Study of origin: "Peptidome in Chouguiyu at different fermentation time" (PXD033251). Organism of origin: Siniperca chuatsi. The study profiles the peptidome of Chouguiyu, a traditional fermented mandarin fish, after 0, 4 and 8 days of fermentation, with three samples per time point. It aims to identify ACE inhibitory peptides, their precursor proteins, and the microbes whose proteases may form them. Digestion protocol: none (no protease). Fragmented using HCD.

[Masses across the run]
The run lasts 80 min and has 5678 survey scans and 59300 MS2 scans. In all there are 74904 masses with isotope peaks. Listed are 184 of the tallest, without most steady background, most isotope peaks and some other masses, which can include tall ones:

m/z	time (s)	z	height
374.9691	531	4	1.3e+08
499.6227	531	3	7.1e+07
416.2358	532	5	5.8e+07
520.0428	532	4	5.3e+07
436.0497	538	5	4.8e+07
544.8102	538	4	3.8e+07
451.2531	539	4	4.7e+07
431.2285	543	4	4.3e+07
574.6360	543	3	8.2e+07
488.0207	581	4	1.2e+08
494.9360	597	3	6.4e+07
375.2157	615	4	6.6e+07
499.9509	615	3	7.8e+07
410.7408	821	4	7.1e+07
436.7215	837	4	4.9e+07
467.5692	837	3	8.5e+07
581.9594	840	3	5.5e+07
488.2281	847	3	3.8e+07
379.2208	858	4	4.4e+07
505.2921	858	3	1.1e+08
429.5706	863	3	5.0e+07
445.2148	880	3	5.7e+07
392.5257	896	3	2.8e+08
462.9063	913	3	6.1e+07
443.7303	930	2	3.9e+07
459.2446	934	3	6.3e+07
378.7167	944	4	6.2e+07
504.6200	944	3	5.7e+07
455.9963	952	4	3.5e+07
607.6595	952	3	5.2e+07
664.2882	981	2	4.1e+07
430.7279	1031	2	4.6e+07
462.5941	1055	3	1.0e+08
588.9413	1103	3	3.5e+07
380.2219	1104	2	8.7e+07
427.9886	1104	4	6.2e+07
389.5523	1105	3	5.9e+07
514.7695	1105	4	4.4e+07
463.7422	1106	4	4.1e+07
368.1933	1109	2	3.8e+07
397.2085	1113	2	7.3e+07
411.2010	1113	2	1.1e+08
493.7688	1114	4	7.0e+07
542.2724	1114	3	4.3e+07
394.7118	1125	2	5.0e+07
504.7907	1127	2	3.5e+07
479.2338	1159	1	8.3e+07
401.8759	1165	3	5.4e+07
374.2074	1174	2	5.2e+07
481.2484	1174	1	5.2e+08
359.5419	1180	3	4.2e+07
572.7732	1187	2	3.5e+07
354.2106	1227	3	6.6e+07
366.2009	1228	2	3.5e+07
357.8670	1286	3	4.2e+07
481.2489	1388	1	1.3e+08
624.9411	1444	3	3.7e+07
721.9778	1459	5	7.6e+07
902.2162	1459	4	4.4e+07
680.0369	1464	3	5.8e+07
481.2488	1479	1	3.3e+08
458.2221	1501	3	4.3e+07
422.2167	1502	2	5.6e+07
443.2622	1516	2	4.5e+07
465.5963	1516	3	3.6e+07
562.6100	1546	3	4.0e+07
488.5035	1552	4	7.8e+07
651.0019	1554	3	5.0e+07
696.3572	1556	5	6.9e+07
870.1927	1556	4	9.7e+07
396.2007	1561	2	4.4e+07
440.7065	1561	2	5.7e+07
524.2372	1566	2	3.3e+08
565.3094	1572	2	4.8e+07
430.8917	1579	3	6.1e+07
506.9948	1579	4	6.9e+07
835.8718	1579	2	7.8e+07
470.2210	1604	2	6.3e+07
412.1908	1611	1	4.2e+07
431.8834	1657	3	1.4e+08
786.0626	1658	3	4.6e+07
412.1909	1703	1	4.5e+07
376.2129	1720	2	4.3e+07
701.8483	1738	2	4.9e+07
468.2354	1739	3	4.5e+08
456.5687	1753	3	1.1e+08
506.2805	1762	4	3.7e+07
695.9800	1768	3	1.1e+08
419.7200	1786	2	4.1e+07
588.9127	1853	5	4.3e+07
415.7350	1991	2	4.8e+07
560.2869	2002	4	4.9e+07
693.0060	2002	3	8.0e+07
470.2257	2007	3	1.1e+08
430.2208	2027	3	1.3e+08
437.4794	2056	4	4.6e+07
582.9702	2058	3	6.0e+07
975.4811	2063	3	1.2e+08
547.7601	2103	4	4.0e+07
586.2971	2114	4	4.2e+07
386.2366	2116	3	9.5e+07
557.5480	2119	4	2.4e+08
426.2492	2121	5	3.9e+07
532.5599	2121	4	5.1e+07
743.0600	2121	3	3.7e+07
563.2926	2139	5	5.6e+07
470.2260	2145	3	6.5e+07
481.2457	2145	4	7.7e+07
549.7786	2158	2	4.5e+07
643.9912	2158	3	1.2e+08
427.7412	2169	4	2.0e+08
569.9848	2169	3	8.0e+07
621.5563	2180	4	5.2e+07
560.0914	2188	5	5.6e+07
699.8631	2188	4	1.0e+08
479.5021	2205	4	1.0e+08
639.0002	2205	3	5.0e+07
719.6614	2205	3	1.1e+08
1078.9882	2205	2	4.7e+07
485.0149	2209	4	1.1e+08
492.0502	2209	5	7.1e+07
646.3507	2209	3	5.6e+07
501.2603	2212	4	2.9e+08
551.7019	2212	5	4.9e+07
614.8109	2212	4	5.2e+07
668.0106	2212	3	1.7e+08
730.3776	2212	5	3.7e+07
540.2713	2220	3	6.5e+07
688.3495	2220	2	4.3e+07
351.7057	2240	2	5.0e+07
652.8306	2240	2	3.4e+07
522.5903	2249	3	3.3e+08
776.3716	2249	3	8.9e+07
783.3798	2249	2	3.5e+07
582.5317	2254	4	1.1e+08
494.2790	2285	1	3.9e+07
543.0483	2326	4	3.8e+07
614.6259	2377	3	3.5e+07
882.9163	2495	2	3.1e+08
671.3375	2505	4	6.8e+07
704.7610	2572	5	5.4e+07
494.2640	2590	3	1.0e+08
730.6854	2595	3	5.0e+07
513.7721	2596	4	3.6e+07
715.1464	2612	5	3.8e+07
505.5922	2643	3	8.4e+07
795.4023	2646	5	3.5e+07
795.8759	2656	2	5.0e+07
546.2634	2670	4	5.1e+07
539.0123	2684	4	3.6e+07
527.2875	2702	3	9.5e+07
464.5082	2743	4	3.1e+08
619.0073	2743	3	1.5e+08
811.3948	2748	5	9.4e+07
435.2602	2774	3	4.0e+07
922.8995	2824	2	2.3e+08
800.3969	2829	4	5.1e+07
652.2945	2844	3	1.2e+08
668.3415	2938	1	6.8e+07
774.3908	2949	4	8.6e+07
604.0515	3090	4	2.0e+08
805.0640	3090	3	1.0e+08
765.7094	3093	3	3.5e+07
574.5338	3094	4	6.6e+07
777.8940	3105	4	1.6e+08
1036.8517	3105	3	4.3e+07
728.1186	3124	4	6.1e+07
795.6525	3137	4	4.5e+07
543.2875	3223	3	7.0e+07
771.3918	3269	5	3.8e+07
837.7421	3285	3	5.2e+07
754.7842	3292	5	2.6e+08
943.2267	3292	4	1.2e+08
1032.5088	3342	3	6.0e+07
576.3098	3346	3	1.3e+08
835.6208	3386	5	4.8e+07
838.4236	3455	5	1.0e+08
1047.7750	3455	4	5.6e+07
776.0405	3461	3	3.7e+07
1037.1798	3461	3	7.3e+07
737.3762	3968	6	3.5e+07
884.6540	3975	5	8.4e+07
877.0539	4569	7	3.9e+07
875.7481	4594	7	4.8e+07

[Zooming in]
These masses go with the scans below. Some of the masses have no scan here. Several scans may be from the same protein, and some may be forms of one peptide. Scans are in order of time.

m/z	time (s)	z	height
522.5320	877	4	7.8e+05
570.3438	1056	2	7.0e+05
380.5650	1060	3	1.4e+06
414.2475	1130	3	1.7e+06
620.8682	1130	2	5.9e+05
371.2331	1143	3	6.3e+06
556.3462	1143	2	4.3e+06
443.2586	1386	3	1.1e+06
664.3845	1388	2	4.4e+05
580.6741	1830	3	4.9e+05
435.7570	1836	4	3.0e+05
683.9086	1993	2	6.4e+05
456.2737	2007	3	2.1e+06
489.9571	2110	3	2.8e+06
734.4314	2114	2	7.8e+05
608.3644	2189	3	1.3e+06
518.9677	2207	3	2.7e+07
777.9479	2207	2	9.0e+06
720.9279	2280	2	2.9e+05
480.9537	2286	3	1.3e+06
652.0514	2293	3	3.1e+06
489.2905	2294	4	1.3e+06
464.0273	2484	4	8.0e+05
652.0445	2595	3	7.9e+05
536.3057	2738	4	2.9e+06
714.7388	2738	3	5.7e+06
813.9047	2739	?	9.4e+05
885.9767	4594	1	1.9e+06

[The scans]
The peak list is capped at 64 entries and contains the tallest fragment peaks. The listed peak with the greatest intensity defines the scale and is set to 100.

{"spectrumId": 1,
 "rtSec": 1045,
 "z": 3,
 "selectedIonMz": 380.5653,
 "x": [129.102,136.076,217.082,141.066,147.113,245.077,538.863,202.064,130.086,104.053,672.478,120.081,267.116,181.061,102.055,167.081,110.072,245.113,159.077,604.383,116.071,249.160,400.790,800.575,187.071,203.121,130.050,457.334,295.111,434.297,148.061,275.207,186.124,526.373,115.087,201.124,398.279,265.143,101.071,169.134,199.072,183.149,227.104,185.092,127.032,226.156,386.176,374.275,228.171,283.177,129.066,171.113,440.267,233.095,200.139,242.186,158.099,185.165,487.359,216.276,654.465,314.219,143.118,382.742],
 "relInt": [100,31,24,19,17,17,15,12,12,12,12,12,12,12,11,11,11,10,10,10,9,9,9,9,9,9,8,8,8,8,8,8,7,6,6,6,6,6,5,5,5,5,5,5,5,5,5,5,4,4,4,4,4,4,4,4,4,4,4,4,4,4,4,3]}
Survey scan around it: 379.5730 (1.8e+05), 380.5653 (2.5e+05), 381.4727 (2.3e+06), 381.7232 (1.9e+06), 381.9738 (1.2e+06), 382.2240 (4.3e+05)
Assignments: 148.061 = y1, 245.113 = y2, 129.066 = b2, 130.050 = y1-H2O, 227.104 = y2-H2O, 382.742 = b9-H2O++, 101.071 = a2, 102.055 = Imm-E
Leading candidate: GAAKAVGKVIPE (fairly high, 90%)
Source protein: Glyceraldehyde-3-phosphate dehydrogenase (D7RF66, Siniperca chuatsi)
Apparently also in the isolation window: ADEMYLKGKLVKK [z=4] - 147.113 = y1, 187.071 = b2, 275.207 = y2, 374.275 = y3, 487.359 = y4, 672.478 = y6, 800.575 = y7

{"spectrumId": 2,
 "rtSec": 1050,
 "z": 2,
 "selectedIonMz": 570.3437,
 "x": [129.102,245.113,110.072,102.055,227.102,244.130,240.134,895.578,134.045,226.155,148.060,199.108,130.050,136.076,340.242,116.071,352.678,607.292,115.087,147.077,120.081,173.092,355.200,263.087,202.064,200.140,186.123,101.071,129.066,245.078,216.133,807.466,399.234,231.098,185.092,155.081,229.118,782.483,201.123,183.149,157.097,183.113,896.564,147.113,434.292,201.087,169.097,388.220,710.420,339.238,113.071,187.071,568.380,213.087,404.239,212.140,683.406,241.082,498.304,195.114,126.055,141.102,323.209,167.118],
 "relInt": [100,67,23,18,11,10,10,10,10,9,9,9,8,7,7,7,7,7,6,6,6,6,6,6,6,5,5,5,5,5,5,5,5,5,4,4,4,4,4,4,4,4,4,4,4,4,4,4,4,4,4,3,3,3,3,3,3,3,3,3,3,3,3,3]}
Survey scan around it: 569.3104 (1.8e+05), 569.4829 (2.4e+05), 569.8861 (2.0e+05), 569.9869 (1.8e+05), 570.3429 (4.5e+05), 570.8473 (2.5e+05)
The same neutral mass as scan 1, in a different charge state and at about the same time. The peaks in common include that scan's b2, y1 and y2.
Assignments: 148.060 = y1, 245.113 = y2, 129.066 = b2, 399.234 = b5, 498.304 = b6, 782.483 = b9, 895.578 = b10, 130.050 = y1-H2O, 227.102 = y2-H2O, 101.071 = a2, 102.055 = Imm-E
Leading candidate: GAAKAVGKVIPE (high, 98%)
Source protein: Glyceraldehyde-3-phosphate dehydrogenase (D7RF66, Siniperca chuatsi)

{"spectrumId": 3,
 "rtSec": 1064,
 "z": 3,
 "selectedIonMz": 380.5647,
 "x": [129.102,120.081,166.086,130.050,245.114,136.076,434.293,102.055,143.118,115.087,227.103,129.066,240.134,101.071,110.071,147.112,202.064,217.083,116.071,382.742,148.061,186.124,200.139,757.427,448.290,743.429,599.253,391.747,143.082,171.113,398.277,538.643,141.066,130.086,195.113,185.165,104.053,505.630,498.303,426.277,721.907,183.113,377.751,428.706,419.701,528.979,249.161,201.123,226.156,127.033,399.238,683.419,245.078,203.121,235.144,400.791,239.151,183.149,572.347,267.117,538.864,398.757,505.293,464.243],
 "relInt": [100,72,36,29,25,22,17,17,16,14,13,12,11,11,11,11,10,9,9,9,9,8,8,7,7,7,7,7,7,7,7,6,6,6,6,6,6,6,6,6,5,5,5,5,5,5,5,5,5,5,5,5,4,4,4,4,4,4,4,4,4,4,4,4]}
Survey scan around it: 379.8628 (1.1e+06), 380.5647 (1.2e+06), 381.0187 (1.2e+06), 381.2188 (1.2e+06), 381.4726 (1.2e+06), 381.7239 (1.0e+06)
The same neutral mass as scan 2, in a different charge state and at about the same time. The peaks in common include that scan's b2, b5, b6, y1 and y2.
Assignments: 148.061 = y1, 245.114 = y2, 129.066 = b2, 399.238 = b5, 498.303 = b6, 683.419 = b8, 391.747 = b9++, 448.290 = b10++, 130.050 = y1-H2O, 227.103 = y2-H2O, 382.742 = b9-H2O++, 101.071 = a2, 102.055 = Imm-E
Leading candidate: GAAKAVGKVIPE (high, 99%)
Source protein: Glyceraldehyde-3-phosphate dehydrogenase (D7RF66, Siniperca chuatsi)

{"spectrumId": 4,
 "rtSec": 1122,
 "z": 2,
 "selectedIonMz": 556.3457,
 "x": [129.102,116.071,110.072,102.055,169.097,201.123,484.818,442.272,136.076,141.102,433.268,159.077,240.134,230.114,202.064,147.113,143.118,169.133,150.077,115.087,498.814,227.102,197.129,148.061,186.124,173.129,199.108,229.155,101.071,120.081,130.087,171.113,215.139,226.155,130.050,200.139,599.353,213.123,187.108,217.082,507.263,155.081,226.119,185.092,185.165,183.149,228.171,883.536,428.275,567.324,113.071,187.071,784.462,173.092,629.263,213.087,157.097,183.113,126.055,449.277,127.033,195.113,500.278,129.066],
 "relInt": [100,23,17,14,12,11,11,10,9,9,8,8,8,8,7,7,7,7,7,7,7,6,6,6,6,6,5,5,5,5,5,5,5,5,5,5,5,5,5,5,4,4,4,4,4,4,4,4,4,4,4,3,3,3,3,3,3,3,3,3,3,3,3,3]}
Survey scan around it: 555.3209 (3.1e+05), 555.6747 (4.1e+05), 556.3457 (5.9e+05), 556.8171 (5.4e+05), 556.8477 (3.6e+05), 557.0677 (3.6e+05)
Assignments: 116.071 = y1, 229.155 = y2, 159.077 = b2, 230.114 = b3, 500.278 = b6, 599.353 = b7, 784.462 = b9, 883.536 = b10, 442.272 = b10++, 498.814 = b11++, 433.268 = b10-H2O++
Leading candidate: TGAAKAVGKVIP (fairly high, 90%)
Source protein: Glyceraldehyde-3-phosphate dehydrogenase (D7RF66, Siniperca chuatsi)

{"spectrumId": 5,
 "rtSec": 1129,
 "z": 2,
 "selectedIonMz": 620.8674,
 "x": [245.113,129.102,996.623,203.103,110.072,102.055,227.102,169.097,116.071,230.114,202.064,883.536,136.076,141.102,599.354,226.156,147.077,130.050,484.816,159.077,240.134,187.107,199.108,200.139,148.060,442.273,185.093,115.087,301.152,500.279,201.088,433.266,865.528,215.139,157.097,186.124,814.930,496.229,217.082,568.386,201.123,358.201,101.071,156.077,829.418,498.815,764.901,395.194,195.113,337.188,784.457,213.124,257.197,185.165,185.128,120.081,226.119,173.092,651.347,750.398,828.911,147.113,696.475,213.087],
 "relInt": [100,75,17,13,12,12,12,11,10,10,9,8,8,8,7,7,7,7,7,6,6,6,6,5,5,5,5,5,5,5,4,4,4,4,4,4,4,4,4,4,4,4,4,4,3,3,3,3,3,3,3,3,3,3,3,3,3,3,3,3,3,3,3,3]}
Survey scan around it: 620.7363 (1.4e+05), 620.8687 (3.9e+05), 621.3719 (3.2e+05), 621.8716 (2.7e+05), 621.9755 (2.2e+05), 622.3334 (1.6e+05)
Compared with scan 1, this peptide measures about 101.05 Da heavier. The peaks in common include that scan's y1 and y2. Shifted by that mass: scan 1's b2 to 230.114 (b3 here).
Assignments: 148.060 = y1, 245.113 = y2, 358.201 = y3, 159.077 = b2, 230.114 = b3, 301.152 = b4, 500.279 = b6, 599.354 = b7, 883.536 = b10, 442.273 = b10++, 996.623 = b11, 498.815 = b11++, 130.050 = y1-H2O, 227.102 = y2-H2O, 865.528 = b10-H2O, 433.266 = b10-H2O++, 102.055 = Imm-E
Leading candidate: TGAAKAVGKVIPE (high, 99%)
Source protein: Glyceraldehyde-3-phosphate dehydrogenase (D7RF66, Siniperca chuatsi)

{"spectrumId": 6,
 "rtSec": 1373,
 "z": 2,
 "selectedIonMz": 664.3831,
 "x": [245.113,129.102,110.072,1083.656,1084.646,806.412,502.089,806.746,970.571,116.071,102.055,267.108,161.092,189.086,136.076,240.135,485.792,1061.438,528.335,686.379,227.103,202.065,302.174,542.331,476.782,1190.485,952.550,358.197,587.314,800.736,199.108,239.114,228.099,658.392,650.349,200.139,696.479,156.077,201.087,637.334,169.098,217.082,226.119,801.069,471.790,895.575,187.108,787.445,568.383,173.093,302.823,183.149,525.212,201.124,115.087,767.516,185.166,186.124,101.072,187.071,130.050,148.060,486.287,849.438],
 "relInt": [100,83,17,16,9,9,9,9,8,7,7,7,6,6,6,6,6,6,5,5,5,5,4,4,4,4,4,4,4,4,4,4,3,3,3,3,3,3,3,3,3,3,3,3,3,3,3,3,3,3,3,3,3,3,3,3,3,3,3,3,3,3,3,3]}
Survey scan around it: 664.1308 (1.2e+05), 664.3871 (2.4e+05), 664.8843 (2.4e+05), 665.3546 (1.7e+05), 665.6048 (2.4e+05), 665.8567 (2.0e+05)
Against scan 5, the neutral mass is about 87.03 Da heavier. Shared peaks include scan 5's y1, y2 and y3. Shifted by that mass, divided by the ion's charge: scan 5's b6 to 587.314 (b7 here), b7 to 686.379 (b8 here), b10 to 970.571 (b11 here), b10++ to 485.792 (b11++ here), b11 to 1083.656 (b12 here).
Assignments: 148.060 = y1, 245.113 = y2, 358.197 = y3, 189.086 = b2, 587.314 = b7, 686.379 = b8, 970.571 = b11, 485.792 = b11++, 1083.656 = b12, 542.331 = b12++, 130.050 = y1-H2O, 227.103 = y2-H2O, 228.099 = b3-H2O, 952.550 = b11-H2O, 476.782 = b11-H2O++, 161.092 = a2, 658.392 = a8, 102.055 = Imm-E
Leading candidate: STGAAKAVGKVIPE (fairly high, 90%)
Source protein: Glyceraldehyde-3-phosphate dehydrogenase (D7RF66, Siniperca chuatsi)

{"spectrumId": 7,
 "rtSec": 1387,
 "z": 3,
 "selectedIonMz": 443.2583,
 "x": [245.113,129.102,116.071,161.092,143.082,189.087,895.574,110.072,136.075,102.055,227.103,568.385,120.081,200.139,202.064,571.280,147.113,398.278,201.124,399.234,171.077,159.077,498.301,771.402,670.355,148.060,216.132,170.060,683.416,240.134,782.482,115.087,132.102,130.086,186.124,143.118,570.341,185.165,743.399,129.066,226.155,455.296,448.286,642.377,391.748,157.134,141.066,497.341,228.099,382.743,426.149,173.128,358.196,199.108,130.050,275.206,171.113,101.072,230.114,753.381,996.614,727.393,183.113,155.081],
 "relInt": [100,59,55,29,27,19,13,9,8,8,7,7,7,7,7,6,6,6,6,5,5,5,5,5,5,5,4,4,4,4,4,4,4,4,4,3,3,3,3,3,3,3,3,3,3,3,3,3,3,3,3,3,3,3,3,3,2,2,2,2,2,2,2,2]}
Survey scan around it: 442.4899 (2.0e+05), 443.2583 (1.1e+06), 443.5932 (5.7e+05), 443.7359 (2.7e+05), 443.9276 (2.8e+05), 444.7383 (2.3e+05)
Same neutral mass as scan 6, in a different charge state and at about the same time. Recurring here: scan 6's b2, y1, y2 and y3.
Assignments: 148.060 = y1, 245.113 = y2, 358.196 = y3, 642.377 = y6, 570.341 = y12++, 189.087 = b2, 743.399 = b9, 130.050 = y1-H2O, 227.103 = y2-H2O, 171.077 = b2-H2O, 228.099 = b3-H2O, 161.092 = a2, 230.114 = internal-TGA, 398.278 = internal-GKVI, 102.055 = Imm-E
Leading candidate: STGAAKAVGKVIPE (fairly high, 90%)
Source protein: Glyceraldehyde-3-phosphate dehydrogenase (D7RF66, Siniperca chuatsi)

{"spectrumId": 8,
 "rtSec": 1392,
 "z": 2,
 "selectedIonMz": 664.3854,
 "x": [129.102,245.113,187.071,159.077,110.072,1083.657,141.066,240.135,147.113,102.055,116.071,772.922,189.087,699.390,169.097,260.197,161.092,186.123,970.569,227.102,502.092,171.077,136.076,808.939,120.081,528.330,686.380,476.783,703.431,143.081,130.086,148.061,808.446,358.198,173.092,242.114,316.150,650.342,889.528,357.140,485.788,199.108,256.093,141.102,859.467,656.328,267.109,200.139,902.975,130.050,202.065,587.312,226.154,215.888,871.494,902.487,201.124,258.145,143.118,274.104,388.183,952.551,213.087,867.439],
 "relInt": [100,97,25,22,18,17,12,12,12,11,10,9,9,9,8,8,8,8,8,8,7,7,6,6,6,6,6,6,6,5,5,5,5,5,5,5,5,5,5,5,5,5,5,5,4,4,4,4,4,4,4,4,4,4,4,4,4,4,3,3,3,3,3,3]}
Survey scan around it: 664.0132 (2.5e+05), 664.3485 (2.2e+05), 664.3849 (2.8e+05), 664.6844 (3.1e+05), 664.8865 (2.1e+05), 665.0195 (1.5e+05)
Same neutral mass as scan 7, in a different charge state and at about the same time. The peaks in common include that scan's b2, y1, y2 and y3.
Assignments: 148.061 = y1, 245.113 = y2, 358.198 = y3, 189.087 = b2, 388.183 = b5, 587.312 = b7, 686.380 = b8, 871.494 = b10, 970.569 = b11, 485.788 = b11++, 1083.657 = b12, 130.050 = y1-H2O, 227.102 = y2-H2O, 171.077 = b2-H2O, 952.551 = b11-H2O, 476.783 = b11-H2O++, 161.092 = a2, 102.055 = Imm-E
Leading candidate: STGAAKAVGKVIPE (high, 98%)
Source protein: Glyceraldehyde-3-phosphate dehydrogenase (D7RF66, Siniperca chuatsi)

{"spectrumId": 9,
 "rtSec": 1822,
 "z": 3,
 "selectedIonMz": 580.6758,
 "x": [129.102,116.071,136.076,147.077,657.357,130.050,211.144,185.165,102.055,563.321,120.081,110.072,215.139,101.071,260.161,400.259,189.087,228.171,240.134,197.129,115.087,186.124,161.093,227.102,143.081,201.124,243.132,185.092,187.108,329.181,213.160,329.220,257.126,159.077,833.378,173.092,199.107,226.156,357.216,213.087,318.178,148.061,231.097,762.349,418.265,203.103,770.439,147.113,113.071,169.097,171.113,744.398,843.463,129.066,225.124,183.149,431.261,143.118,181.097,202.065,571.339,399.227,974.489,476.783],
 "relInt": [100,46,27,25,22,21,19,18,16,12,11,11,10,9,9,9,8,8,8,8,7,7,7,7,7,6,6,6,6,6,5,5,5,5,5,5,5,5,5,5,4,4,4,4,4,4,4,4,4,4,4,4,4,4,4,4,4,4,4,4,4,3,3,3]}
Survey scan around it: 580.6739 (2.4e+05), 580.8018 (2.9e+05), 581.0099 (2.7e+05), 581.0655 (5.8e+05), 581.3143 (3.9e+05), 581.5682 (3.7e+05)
Against scan 8, this peptide measures about 412.25 Da heavier. Shared peaks include that scan's b2. Shifted by that mass: scan 8's y2 to 657.357 (y6 here), y3 to 770.439 (y7 here).
Assignments: 147.113 = y1, 318.178 = y3, 431.261 = y4, 657.357 = y6, 329.181 = y6++, 770.439 = y7, 189.087 = b2, 129.102 = y1-H2O, 186.124 = y2-H2O, 187.108 = y2-NH3, 476.783 = b11-H2O++, 161.093 = a2, 102.055 = Imm-E
Leading candidate: STGAAKAVGKVIPELNGK (fairly high, 90%)
Source protein: Glyceraldehyde-3-phosphate dehydrogenase (D7RF66, Siniperca chuatsi)

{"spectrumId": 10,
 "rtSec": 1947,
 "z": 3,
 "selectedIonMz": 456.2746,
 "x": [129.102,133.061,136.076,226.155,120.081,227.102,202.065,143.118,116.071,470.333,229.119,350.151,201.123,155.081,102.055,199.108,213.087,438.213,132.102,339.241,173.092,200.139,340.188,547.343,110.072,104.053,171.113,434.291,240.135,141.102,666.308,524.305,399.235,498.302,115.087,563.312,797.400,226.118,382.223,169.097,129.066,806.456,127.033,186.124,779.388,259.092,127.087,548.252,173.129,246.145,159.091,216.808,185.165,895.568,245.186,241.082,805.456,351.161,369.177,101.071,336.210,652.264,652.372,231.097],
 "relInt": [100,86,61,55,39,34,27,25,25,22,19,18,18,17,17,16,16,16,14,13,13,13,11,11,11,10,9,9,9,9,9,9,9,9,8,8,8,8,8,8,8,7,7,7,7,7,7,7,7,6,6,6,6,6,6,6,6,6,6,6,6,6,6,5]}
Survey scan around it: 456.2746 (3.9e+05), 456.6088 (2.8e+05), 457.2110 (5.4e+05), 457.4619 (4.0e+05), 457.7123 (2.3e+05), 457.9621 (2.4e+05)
Relative to scan 2, the neutral mass is about 227.13 Da heavier. Shared peaks include scan 2's b2, b5, b6 and b10.
Assignments: 133.061 = y1, 246.145 = y2, 129.066 = b2, 399.235 = b5, 498.302 = b6, 895.568 = b10, 229.119 = y2-NH3, 101.071 = a2, 102.055 = Imm-E
Leading candidate: GAAKAVGKVIPELN (fairly high, 90%)
Source protein: Glyceraldehyde-3-phosphate dehydrogenase (D7RF66, Siniperca chuatsi)

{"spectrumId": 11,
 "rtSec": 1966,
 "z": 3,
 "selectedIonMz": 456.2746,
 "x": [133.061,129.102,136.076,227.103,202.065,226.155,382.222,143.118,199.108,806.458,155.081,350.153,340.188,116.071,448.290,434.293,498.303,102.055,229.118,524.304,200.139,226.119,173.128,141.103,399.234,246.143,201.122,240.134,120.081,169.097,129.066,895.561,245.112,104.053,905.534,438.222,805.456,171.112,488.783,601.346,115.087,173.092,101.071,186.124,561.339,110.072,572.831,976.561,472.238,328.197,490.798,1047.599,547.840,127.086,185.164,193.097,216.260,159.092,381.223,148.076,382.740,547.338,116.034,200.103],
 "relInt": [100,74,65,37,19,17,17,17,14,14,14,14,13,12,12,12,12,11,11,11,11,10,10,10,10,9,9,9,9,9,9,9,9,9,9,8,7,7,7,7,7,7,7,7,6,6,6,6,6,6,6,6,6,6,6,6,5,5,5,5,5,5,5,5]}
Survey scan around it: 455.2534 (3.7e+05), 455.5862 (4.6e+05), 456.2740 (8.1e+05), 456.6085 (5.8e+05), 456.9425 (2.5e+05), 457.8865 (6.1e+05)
The same precursor as scan 10 and at about the same time. Shared peaks include scan 10's b2, b5, b6, b10, y1 and y2.
Assignments: 133.061 = y1, 246.143 = y2, 472.238 = y4, 129.066 = b2, 200.103 = b3, 328.197 = b4, 399.234 = b5, 498.303 = b6, 895.561 = b10, 448.290 = b10++, 561.339 = b12++, 116.034 = y1-NH3, 229.118 = y2-NH3, 381.223 = b5-H2O, 382.740 = b9-H2O++, 101.071 = a2, 340.188 = internal-IPE, 102.055 = Imm-E
Leading candidate: GAAKAVGKVIPELN (high, 99%)
Source protein: Glyceraldehyde-3-phosphate dehydrogenase (D7RF66, Siniperca chuatsi)

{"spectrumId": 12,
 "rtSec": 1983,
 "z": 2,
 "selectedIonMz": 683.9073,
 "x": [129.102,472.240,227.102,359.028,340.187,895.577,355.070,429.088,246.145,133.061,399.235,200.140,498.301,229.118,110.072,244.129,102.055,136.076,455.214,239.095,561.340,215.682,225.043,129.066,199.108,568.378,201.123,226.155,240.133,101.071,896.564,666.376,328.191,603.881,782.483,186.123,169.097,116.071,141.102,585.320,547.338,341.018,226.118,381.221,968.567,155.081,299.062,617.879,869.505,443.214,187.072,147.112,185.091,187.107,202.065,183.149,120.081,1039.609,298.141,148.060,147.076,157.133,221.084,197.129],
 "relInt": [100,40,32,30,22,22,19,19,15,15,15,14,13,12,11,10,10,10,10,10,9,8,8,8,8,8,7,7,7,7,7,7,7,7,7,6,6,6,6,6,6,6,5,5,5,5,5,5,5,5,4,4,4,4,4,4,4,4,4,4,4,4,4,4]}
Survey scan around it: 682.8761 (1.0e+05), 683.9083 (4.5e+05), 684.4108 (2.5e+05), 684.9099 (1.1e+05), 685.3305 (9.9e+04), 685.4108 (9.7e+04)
Same neutral mass as scan 10, at another charge. The peaks in common include that scan's b2, b5, b6, b10, y1 and y2.
Assignments: 133.061 = y1, 246.145 = y2, 472.240 = y4, 585.320 = y5, 869.505 = y8, 968.567 = y9, 1039.609 = y10, 129.066 = b2, 399.235 = b5, 498.301 = b6, 782.483 = b9, 895.577 = b10, 561.340 = b12++, 617.879 = b13++, 229.118 = y2-NH3, 455.214 = y4-NH3, 666.376 = y6-H2O, 381.221 = b5-H2O, 101.071 = a2, 340.187 = internal-IPE, 102.055 = Imm-E
Leading candidate: GAAKAVGKVIPELN (high, 99%)
Source protein: Glyceraldehyde-3-phosphate dehydrogenase (D7RF66, Siniperca chuatsi)

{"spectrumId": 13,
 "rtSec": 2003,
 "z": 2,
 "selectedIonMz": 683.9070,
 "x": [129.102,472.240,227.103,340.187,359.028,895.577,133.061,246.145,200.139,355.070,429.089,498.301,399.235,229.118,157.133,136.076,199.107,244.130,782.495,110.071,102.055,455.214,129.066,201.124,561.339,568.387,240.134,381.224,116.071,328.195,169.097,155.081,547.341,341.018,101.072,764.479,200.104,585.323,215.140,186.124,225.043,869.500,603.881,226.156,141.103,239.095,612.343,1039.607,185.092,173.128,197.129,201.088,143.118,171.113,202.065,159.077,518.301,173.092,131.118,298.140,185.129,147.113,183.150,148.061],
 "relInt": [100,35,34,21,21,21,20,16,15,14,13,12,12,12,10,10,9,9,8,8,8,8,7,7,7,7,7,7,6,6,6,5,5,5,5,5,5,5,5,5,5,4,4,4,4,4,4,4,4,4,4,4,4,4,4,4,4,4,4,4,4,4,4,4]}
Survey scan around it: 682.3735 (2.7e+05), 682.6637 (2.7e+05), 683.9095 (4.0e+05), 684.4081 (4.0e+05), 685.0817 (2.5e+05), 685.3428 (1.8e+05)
Same precursor as scan 12 and at about the same time. The peaks in common include scan 12's b10, b12++, y1, y2, y4, y5, y8 and y10.
Assignments: 133.061 = y1, 246.145 = y2, 472.240 = y4, 585.323 = y5, 869.500 = y8, 1039.607 = y10, 129.066 = b2, 200.104 = b3, 328.195 = b4, 399.235 = b5, 498.301 = b6, 782.495 = b9, 895.577 = b10, 561.339 = b12++, 229.118 = y2-NH3, 455.214 = y4-NH3, 381.224 = b5-H2O, 764.479 = b9-H2O, 101.072 = a2, 340.187 = internal-IPE, 102.055 = Imm-E
Leading candidate: GAAKAVGKVIPELN (high, 99%)
Source protein: Glyceraldehyde-3-phosphate dehydrogenase (D7RF66, Siniperca chuatsi)

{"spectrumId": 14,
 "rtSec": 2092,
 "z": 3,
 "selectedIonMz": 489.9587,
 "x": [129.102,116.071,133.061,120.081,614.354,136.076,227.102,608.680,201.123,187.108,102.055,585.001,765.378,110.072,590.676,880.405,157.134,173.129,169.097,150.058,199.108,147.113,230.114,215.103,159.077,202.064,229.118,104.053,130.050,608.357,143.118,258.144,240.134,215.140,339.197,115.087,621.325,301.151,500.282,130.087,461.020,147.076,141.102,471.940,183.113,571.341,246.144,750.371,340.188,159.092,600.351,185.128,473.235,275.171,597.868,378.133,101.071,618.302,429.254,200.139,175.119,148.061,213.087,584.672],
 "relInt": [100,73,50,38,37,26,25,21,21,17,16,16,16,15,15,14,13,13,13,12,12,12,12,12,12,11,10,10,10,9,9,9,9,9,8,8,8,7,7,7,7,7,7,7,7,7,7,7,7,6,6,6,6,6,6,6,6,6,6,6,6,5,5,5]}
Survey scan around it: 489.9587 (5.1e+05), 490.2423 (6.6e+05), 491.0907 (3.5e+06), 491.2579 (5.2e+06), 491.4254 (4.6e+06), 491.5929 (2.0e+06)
Against scan 10, the neutral mass is about 101.05 Da heavier. The peaks in common include scan 10's y1 and y2. Moved by the same mass: scan 10's b2 to 230.114 (b3 here), b5 to 500.282 (b6 here).
Assignments: 133.061 = y1, 246.144 = y2, 159.077 = b2, 230.114 = b3, 301.151 = b4, 500.282 = b6, 229.118 = y2-NH3, 102.055 = Imm-E
Leading candidate: TGAAKAVGKVIPELN (fairly high, 90%)
Source protein: Glyceraldehyde-3-phosphate dehydrogenase (D7RF66, Siniperca chuatsi)

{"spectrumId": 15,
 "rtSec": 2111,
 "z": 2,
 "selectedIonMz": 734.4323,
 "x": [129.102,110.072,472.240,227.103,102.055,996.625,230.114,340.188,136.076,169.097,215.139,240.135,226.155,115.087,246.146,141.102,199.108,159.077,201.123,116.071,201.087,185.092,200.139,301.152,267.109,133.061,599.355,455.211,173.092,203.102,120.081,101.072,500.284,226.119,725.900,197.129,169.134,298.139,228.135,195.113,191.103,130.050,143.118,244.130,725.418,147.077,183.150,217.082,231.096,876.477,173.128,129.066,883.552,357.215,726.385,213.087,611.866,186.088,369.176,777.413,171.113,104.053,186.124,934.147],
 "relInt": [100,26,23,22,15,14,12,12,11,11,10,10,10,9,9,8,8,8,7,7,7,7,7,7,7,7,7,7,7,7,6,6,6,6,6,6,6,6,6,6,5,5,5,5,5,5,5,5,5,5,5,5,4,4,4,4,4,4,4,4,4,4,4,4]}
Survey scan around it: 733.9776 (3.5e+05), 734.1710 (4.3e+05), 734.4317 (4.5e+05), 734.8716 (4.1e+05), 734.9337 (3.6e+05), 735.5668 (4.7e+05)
Same neutral mass as scan 14, at another charge and at about the same time. The peaks in common include scan 14's b2, b3, b4, b6, y1 and y2.
Assignments: 133.061 = y1, 246.146 = y2, 472.240 = y4, 159.077 = b2, 230.114 = b3, 301.152 = b4, 500.284 = b6, 599.355 = b7, 996.625 = b11, 611.866 = b13++, 228.135 = y2-H2O, 455.211 = y4-NH3, 102.055 = Imm-E
Leading candidate: TGAAKAVGKVIPELN (high, 99%)
Source protein: Glyceraldehyde-3-phosphate dehydrogenase (D7RF66, Siniperca chuatsi)

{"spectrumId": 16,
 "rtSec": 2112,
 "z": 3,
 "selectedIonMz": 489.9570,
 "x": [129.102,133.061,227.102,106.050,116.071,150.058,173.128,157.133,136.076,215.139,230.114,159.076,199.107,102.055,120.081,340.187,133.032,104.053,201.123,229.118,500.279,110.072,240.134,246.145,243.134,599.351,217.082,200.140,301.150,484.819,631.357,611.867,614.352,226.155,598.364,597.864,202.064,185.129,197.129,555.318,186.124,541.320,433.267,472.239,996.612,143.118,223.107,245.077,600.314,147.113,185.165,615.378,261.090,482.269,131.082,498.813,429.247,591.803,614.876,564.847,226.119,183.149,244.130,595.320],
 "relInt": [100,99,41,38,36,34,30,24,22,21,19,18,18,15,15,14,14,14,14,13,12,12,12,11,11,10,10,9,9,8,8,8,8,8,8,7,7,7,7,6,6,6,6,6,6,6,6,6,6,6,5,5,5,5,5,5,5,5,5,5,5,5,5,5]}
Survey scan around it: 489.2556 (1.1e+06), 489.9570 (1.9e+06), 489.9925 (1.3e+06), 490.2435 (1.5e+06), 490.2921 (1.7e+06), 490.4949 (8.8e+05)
Same neutral mass as scan 15, in a different charge state and at about the same time. Shared peaks include scan 15's b4, b6, b7, b11, b13++, y1, y2 and y4.
Assignments: 133.061 = y1, 246.145 = y2, 472.239 = y4, 159.076 = b2, 230.114 = b3, 301.150 = b4, 429.247 = b5, 500.279 = b6, 599.351 = b7, 996.612 = b11, 498.813 = b11++, 611.867 = b13++, 229.118 = y2-NH3, 482.269 = b6-H2O, 433.267 = b10-H2O++, 131.082 = a2, 340.187 = internal-IPE, 102.055 = Imm-E
Leading candidate: TGAAKAVGKVIPELN (high, 99%)
Source protein: Glyceraldehyde-3-phosphate dehydrogenase (D7RF66, Siniperca chuatsi)

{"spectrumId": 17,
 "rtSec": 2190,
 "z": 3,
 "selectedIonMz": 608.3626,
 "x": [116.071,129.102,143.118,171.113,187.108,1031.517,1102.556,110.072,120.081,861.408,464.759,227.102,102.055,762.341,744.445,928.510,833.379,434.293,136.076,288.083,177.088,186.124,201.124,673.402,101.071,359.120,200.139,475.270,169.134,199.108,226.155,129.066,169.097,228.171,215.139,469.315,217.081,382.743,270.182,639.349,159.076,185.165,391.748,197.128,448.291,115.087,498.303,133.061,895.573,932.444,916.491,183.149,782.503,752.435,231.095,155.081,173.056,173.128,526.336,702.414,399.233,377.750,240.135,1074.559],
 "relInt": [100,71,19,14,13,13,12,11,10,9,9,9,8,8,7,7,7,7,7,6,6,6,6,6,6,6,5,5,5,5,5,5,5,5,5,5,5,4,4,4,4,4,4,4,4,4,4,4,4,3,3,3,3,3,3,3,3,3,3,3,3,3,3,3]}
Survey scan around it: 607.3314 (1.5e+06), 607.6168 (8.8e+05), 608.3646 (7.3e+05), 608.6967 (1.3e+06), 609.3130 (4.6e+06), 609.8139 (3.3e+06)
Against scan 10, this peptide measures about 456.26 Da heavier. Recurring here: scan 10's b2, b5, b6 and b10. Shifted by that mass: that scan's y2 to 702.414 (y7 here).
Assignments: 177.088 = y2, 702.414 = y7, 928.510 = y9, 464.759 = y9++, 129.066 = b2, 399.233 = b5, 498.303 = b6, 391.748 = b9++, 895.573 = b10, 448.291 = b10++, 159.076 = y2-H2O, 201.124 = y4-NH3++, 382.743 = b9-H2O++, 101.071 = a2, 102.055 = Imm-E
Leading candidate: GAAKAVGKVIPELNGKLTG (fairly high, 90%)
Source protein: Glyceraldehyde-3-phosphate dehydrogenase (D7RF66, Siniperca chuatsi)

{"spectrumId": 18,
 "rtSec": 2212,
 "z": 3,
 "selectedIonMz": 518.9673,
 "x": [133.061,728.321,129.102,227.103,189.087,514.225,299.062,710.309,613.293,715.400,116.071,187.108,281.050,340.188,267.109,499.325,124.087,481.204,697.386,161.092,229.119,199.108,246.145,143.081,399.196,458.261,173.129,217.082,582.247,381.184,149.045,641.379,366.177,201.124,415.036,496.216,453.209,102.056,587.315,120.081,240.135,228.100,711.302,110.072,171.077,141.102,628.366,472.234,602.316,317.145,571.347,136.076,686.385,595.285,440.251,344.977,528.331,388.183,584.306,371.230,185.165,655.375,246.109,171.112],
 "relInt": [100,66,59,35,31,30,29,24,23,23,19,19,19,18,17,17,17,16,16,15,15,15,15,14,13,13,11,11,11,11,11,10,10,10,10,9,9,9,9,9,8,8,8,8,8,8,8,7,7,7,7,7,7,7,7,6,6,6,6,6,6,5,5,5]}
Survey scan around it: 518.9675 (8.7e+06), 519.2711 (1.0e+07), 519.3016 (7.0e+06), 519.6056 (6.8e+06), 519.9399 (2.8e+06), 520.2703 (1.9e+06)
Against scan 14, the neutral mass is about 87.03 Da heavier. The peaks in common include scan 14's y1 and y2. Moved by the same mass: scan 14's b2 to 246.109 (b3 here), b3 to 317.145 (b4 here), b4 to 388.183 (b5 here), b6 to 587.315 (b7 here).
Assignments: 133.061 = y1, 246.145 = y2, 189.087 = b2, 246.109 = b3, 317.145 = b4, 388.183 = b5, 587.315 = b7, 686.385 = b8, 655.375 = b14++, 229.119 = y2-NH3, 171.077 = b2-H2O, 228.100 = b3-H2O, 161.092 = a2, 340.188 = internal-IPE, 102.056 = Imm-E
Leading candidate: STGAAKAVGKVIPELN (high, 99%)
Source protein: Glyceraldehyde-3-phosphate dehydrogenase (D7RF66, Siniperca chuatsi)

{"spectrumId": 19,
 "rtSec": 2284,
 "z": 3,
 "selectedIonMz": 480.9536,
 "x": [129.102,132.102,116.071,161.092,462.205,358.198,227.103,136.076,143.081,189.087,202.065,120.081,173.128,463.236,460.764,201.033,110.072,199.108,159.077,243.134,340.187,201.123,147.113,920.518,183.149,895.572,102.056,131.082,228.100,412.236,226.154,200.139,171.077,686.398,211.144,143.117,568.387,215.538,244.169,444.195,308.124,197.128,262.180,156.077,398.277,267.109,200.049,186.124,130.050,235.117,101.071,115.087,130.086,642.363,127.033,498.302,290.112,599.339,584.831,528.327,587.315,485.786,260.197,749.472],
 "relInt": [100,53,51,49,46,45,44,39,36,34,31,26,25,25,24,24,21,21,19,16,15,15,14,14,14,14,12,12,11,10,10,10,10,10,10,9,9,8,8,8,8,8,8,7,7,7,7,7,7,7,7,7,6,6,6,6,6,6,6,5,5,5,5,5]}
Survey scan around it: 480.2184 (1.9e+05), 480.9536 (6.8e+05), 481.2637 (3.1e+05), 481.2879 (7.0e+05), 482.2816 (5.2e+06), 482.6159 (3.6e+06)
Against scan 8, this peptide measures about 113.08 Da heavier. Shared peaks include that scan's b2, b7 and b11++. Shifted by that mass: scan 8's y2 to 358.198 (y3 here).
Assignments: 132.102 = y1, 358.198 = y3, 189.087 = b2, 587.315 = b7, 485.786 = b11++, 243.134 = y2-H2O, 340.187 = y3-H2O, 171.077 = b2-H2O, 228.100 = b3-H2O, 161.092 = a2, 398.277 = internal-GKVI, 102.056 = Imm-E
Leading candidate: STGAAKAVGKVIPEL (fairly high, 90%)
Source protein: Glyceraldehyde-3-phosphate dehydrogenase (D7RF66, Siniperca chuatsi)

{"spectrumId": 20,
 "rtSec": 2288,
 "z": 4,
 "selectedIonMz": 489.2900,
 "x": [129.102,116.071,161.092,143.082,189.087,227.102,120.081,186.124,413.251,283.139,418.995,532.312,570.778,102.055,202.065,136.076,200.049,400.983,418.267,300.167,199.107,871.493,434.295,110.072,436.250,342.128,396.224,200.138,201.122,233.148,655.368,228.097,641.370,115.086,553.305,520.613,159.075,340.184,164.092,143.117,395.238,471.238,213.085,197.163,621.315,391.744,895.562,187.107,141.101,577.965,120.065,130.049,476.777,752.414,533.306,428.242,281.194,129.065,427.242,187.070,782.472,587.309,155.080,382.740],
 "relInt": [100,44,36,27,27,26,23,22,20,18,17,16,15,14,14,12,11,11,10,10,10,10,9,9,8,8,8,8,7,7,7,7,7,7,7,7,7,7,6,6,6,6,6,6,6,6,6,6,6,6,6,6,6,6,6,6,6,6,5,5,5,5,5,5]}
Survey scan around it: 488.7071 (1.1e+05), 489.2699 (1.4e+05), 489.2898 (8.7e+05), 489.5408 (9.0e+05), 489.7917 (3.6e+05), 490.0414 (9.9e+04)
Against scan 18, the neutral mass is about 399.25 Da heavier. Shared peaks include that scan's b2, b7 and b14++. Shifted by that mass: that scan's y1 to 532.312 (y5 here).
Assignments: 120.065 = y1, 233.148 = y2, 418.267 = y4, 532.312 = y5, 189.087 = b2, 587.309 = b7, 871.493 = b10, 436.250 = b10++, 655.368 = b14++, 102.055 = y1-H2O, 201.122 = y4-NH3++, 533.306 = y10-H2O++, 228.097 = b3-H2O, 427.242 = b10-H2O++, 476.777 = b11-H2O++, 161.092 = a2, 300.167 = internal-NGK, 340.184 = internal-IPE, 413.251 = internal-LNGK
Leading candidate: STGAAKAVGKVIPELNGKLT (fairly high, 90%)
Source protein: Glyceraldehyde-3-phosphate dehydrogenase (D7RF66, Siniperca chuatsi)

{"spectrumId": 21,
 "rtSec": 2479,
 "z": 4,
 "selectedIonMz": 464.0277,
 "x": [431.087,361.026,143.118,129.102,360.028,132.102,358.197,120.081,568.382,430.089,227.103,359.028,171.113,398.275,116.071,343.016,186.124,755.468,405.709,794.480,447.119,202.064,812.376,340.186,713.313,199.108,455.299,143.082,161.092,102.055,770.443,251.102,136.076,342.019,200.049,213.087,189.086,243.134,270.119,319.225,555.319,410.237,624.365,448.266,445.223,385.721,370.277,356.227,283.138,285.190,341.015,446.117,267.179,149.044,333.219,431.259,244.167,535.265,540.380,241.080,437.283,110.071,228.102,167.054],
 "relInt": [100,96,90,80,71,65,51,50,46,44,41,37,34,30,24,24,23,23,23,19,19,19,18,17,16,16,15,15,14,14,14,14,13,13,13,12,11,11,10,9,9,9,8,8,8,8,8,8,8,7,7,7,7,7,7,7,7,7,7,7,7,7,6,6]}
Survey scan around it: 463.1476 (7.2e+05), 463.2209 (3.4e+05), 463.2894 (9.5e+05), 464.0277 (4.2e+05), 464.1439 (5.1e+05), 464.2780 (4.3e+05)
Relative to scan 20, the neutral mass is about 101.05 Da lighter. The peaks in common include that scan's b2. Moved by the same mass: that scan's y2 to 132.102 (y1 here), y5 to 431.259 (y4 here).
Assignments: 132.102 = y1, 431.259 = y4, 770.443 = y7, 385.721 = y7++, 189.086 = b2, 228.102 = b3-H2O, 161.092 = a2, 102.055 = Imm-E
Leading candidate: STGAAKAVGKVIPELNGKL (low, 60%)
Source protein: Glyceraldehyde-3-phosphate dehydrogenase (D7RF66, Siniperca chuatsi), if the peptide is right

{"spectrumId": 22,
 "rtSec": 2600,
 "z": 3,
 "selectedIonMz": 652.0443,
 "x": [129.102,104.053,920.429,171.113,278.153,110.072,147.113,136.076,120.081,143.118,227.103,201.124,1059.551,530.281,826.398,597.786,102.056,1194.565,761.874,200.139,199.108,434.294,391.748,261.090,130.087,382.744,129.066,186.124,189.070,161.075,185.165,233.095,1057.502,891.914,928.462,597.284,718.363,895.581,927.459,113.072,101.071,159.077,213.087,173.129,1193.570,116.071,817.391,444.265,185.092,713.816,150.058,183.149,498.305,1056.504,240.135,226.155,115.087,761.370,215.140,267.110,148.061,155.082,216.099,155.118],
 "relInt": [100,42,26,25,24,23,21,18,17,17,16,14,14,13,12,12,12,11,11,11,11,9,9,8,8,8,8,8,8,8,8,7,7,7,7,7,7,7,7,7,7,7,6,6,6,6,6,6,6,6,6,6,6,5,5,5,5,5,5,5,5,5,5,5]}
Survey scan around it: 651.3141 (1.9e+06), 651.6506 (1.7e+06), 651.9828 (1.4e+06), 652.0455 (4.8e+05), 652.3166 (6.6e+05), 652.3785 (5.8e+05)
Compared with scan 17, the neutral mass is about 131.05 Da heavier. Recurring here: scan 17's b2, b6, b9++ and b10. Moved by the same mass, divided by the ion's charge: that scan's y9 to 1059.551 (y10 here), y9++ to 530.281 (y10++ here).
Assignments: 150.058 = y1, 1059.551 = y10, 530.281 = y10++, 129.066 = b2, 498.305 = b6, 391.748 = b9++, 895.581 = b10, 189.070 = y2-H2O, 382.744 = b9-H2O++, 101.071 = a2, 102.056 = Imm-E, 104.053 = Imm-M
Leading candidate: GAAKAVGKVIPELNGKLTGM (fairly high, 90%)
Source protein: Glyceraldehyde-3-phosphate dehydrogenase (D7RF66, Siniperca chuatsi)

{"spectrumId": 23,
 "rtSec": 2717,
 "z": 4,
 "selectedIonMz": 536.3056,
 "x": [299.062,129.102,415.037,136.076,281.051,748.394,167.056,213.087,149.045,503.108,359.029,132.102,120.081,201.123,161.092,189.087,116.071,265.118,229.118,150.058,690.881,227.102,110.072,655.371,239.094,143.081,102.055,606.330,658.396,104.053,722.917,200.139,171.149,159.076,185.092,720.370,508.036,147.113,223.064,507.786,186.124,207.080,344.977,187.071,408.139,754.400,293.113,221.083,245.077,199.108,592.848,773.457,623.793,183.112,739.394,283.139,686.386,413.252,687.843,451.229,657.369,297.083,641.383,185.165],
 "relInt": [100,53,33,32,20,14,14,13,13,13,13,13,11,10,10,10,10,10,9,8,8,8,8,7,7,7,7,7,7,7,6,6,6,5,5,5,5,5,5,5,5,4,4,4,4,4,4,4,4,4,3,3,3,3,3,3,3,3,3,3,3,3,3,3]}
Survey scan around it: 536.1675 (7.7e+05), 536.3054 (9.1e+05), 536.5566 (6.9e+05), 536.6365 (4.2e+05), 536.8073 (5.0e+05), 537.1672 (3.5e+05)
Relative to scan 20, this peptide measures about 188.06 Da heavier. Shared peaks include that scan's b2 and b14++. Moved by the same mass: that scan's y4 to 606.330 (y6 here), y5 to 720.370 (y7 here).
Assignments: 150.058 = y1, 207.080 = y2, 606.330 = y6, 720.370 = y7, 189.087 = b2, 686.386 = b8, 655.371 = b14++, 161.092 = a2, 102.055 = Imm-E, 104.053 = Imm-M
Leading candidate: STGAAKAVGKVIPELNGKLTGM (fairly high, 90%)
Source protein: Glyceraldehyde-3-phosphate dehydrogenase (D7RF66, Siniperca chuatsi)

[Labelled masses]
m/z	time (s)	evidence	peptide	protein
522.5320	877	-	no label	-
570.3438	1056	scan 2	GAAKAVGKVIPE	Glyceraldehyde-3-phosphate dehydrogenase (D7RF66)
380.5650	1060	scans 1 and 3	GAAKAVGKVIPE	Glyceraldehyde-3-phosphate dehydrogenase (D7RF66)
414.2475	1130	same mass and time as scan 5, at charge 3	TGAAKAVGKVIPE	Glyceraldehyde-3-phosphate dehydrogenase (D7RF66)
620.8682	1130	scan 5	TGAAKAVGKVIPE	Glyceraldehyde-3-phosphate dehydrogenase (D7RF66)
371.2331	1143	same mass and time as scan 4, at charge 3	TGAAKAVGKVIP	Glyceraldehyde-3-phosphate dehydrogenase (D7RF66)
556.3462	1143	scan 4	TGAAKAVGKVIP	Glyceraldehyde-3-phosphate dehydrogenase (D7RF66)
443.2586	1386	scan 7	STGAAKAVGKVIPE	Glyceraldehyde-3-phosphate dehydrogenase (D7RF66)
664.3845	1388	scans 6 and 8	STGAAKAVGKVIPE	Glyceraldehyde-3-phosphate dehydrogenase (D7RF66)
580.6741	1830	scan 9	STGAAKAVGKVIPELNGK	Glyceraldehyde-3-phosphate dehydrogenase (D7RF66)
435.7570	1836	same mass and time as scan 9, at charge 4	STGAAKAVGKVIPELNGK	Glyceraldehyde-3-phosphate dehydrogenase (D7RF66)
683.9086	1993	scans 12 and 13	GAAKAVGKVIPELN	Glyceraldehyde-3-phosphate dehydrogenase (D7RF66)
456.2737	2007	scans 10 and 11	GAAKAVGKVIPELN	Glyceraldehyde-3-phosphate dehydrogenase (D7RF66)
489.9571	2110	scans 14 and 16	TGAAKAVGKVIPELN	Glyceraldehyde-3-phosphate dehydrogenase (D7RF66)
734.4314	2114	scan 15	TGAAKAVGKVIPELN	Glyceraldehyde-3-phosphate dehydrogenase (D7RF66)
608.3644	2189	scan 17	GAAKAVGKVIPELNGKLTG	Glyceraldehyde-3-phosphate dehydrogenase (D7RF66)
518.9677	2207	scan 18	STGAAKAVGKVIPELN	Glyceraldehyde-3-phosphate dehydrogenase (D7RF66)
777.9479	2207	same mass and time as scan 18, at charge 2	STGAAKAVGKVIPELN	Glyceraldehyde-3-phosphate dehydrogenase (D7RF66)
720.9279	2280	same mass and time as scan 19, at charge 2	STGAAKAVGKVIPEL	Glyceraldehyde-3-phosphate dehydrogenase (D7RF66)
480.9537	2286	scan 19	STGAAKAVGKVIPEL	Glyceraldehyde-3-phosphate dehydrogenase (D7RF66)
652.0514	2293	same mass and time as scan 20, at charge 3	STGAAKAVGKVIPELNGKLT	Glyceraldehyde-3-phosphate dehydrogenase (D7RF66)
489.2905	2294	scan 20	STGAAKAVGKVIPELNGKLT	Glyceraldehyde-3-phosphate dehydrogenase (D7RF66)
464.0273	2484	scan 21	STGAAKAVGKVIPELNGKL (uncertain)	Glyceraldehyde-3-phosphate dehydrogenase (D7RF66), if the peptide is right
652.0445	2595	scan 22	GAAKAVGKVIPELNGKLTGM	Glyceraldehyde-3-phosphate dehydrogenase (D7RF66)
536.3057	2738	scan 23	STGAAKAVGKVIPELNGKLTGM	Glyceraldehyde-3-phosphate dehydrogenase (D7RF66)
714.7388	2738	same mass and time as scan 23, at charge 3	STGAAKAVGKVIPELNGKLTGM	Glyceraldehyde-3-phosphate dehydrogenase (D7RF66)
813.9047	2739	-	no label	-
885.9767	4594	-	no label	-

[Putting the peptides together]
- Scans 1, 2, 3, 4, 5, 6, 7, 8, 9, 10, 11, 12, 13, 14, 15, 16, 17, 18, 19, 20, 22 and 23: 13 peptides of Glyceraldehyde-3-phosphate dehydrogenase (D7RF66, Siniperca chuatsi). These scans cover residues 208-229 of its 333 residues. Scan 21 may belong here too.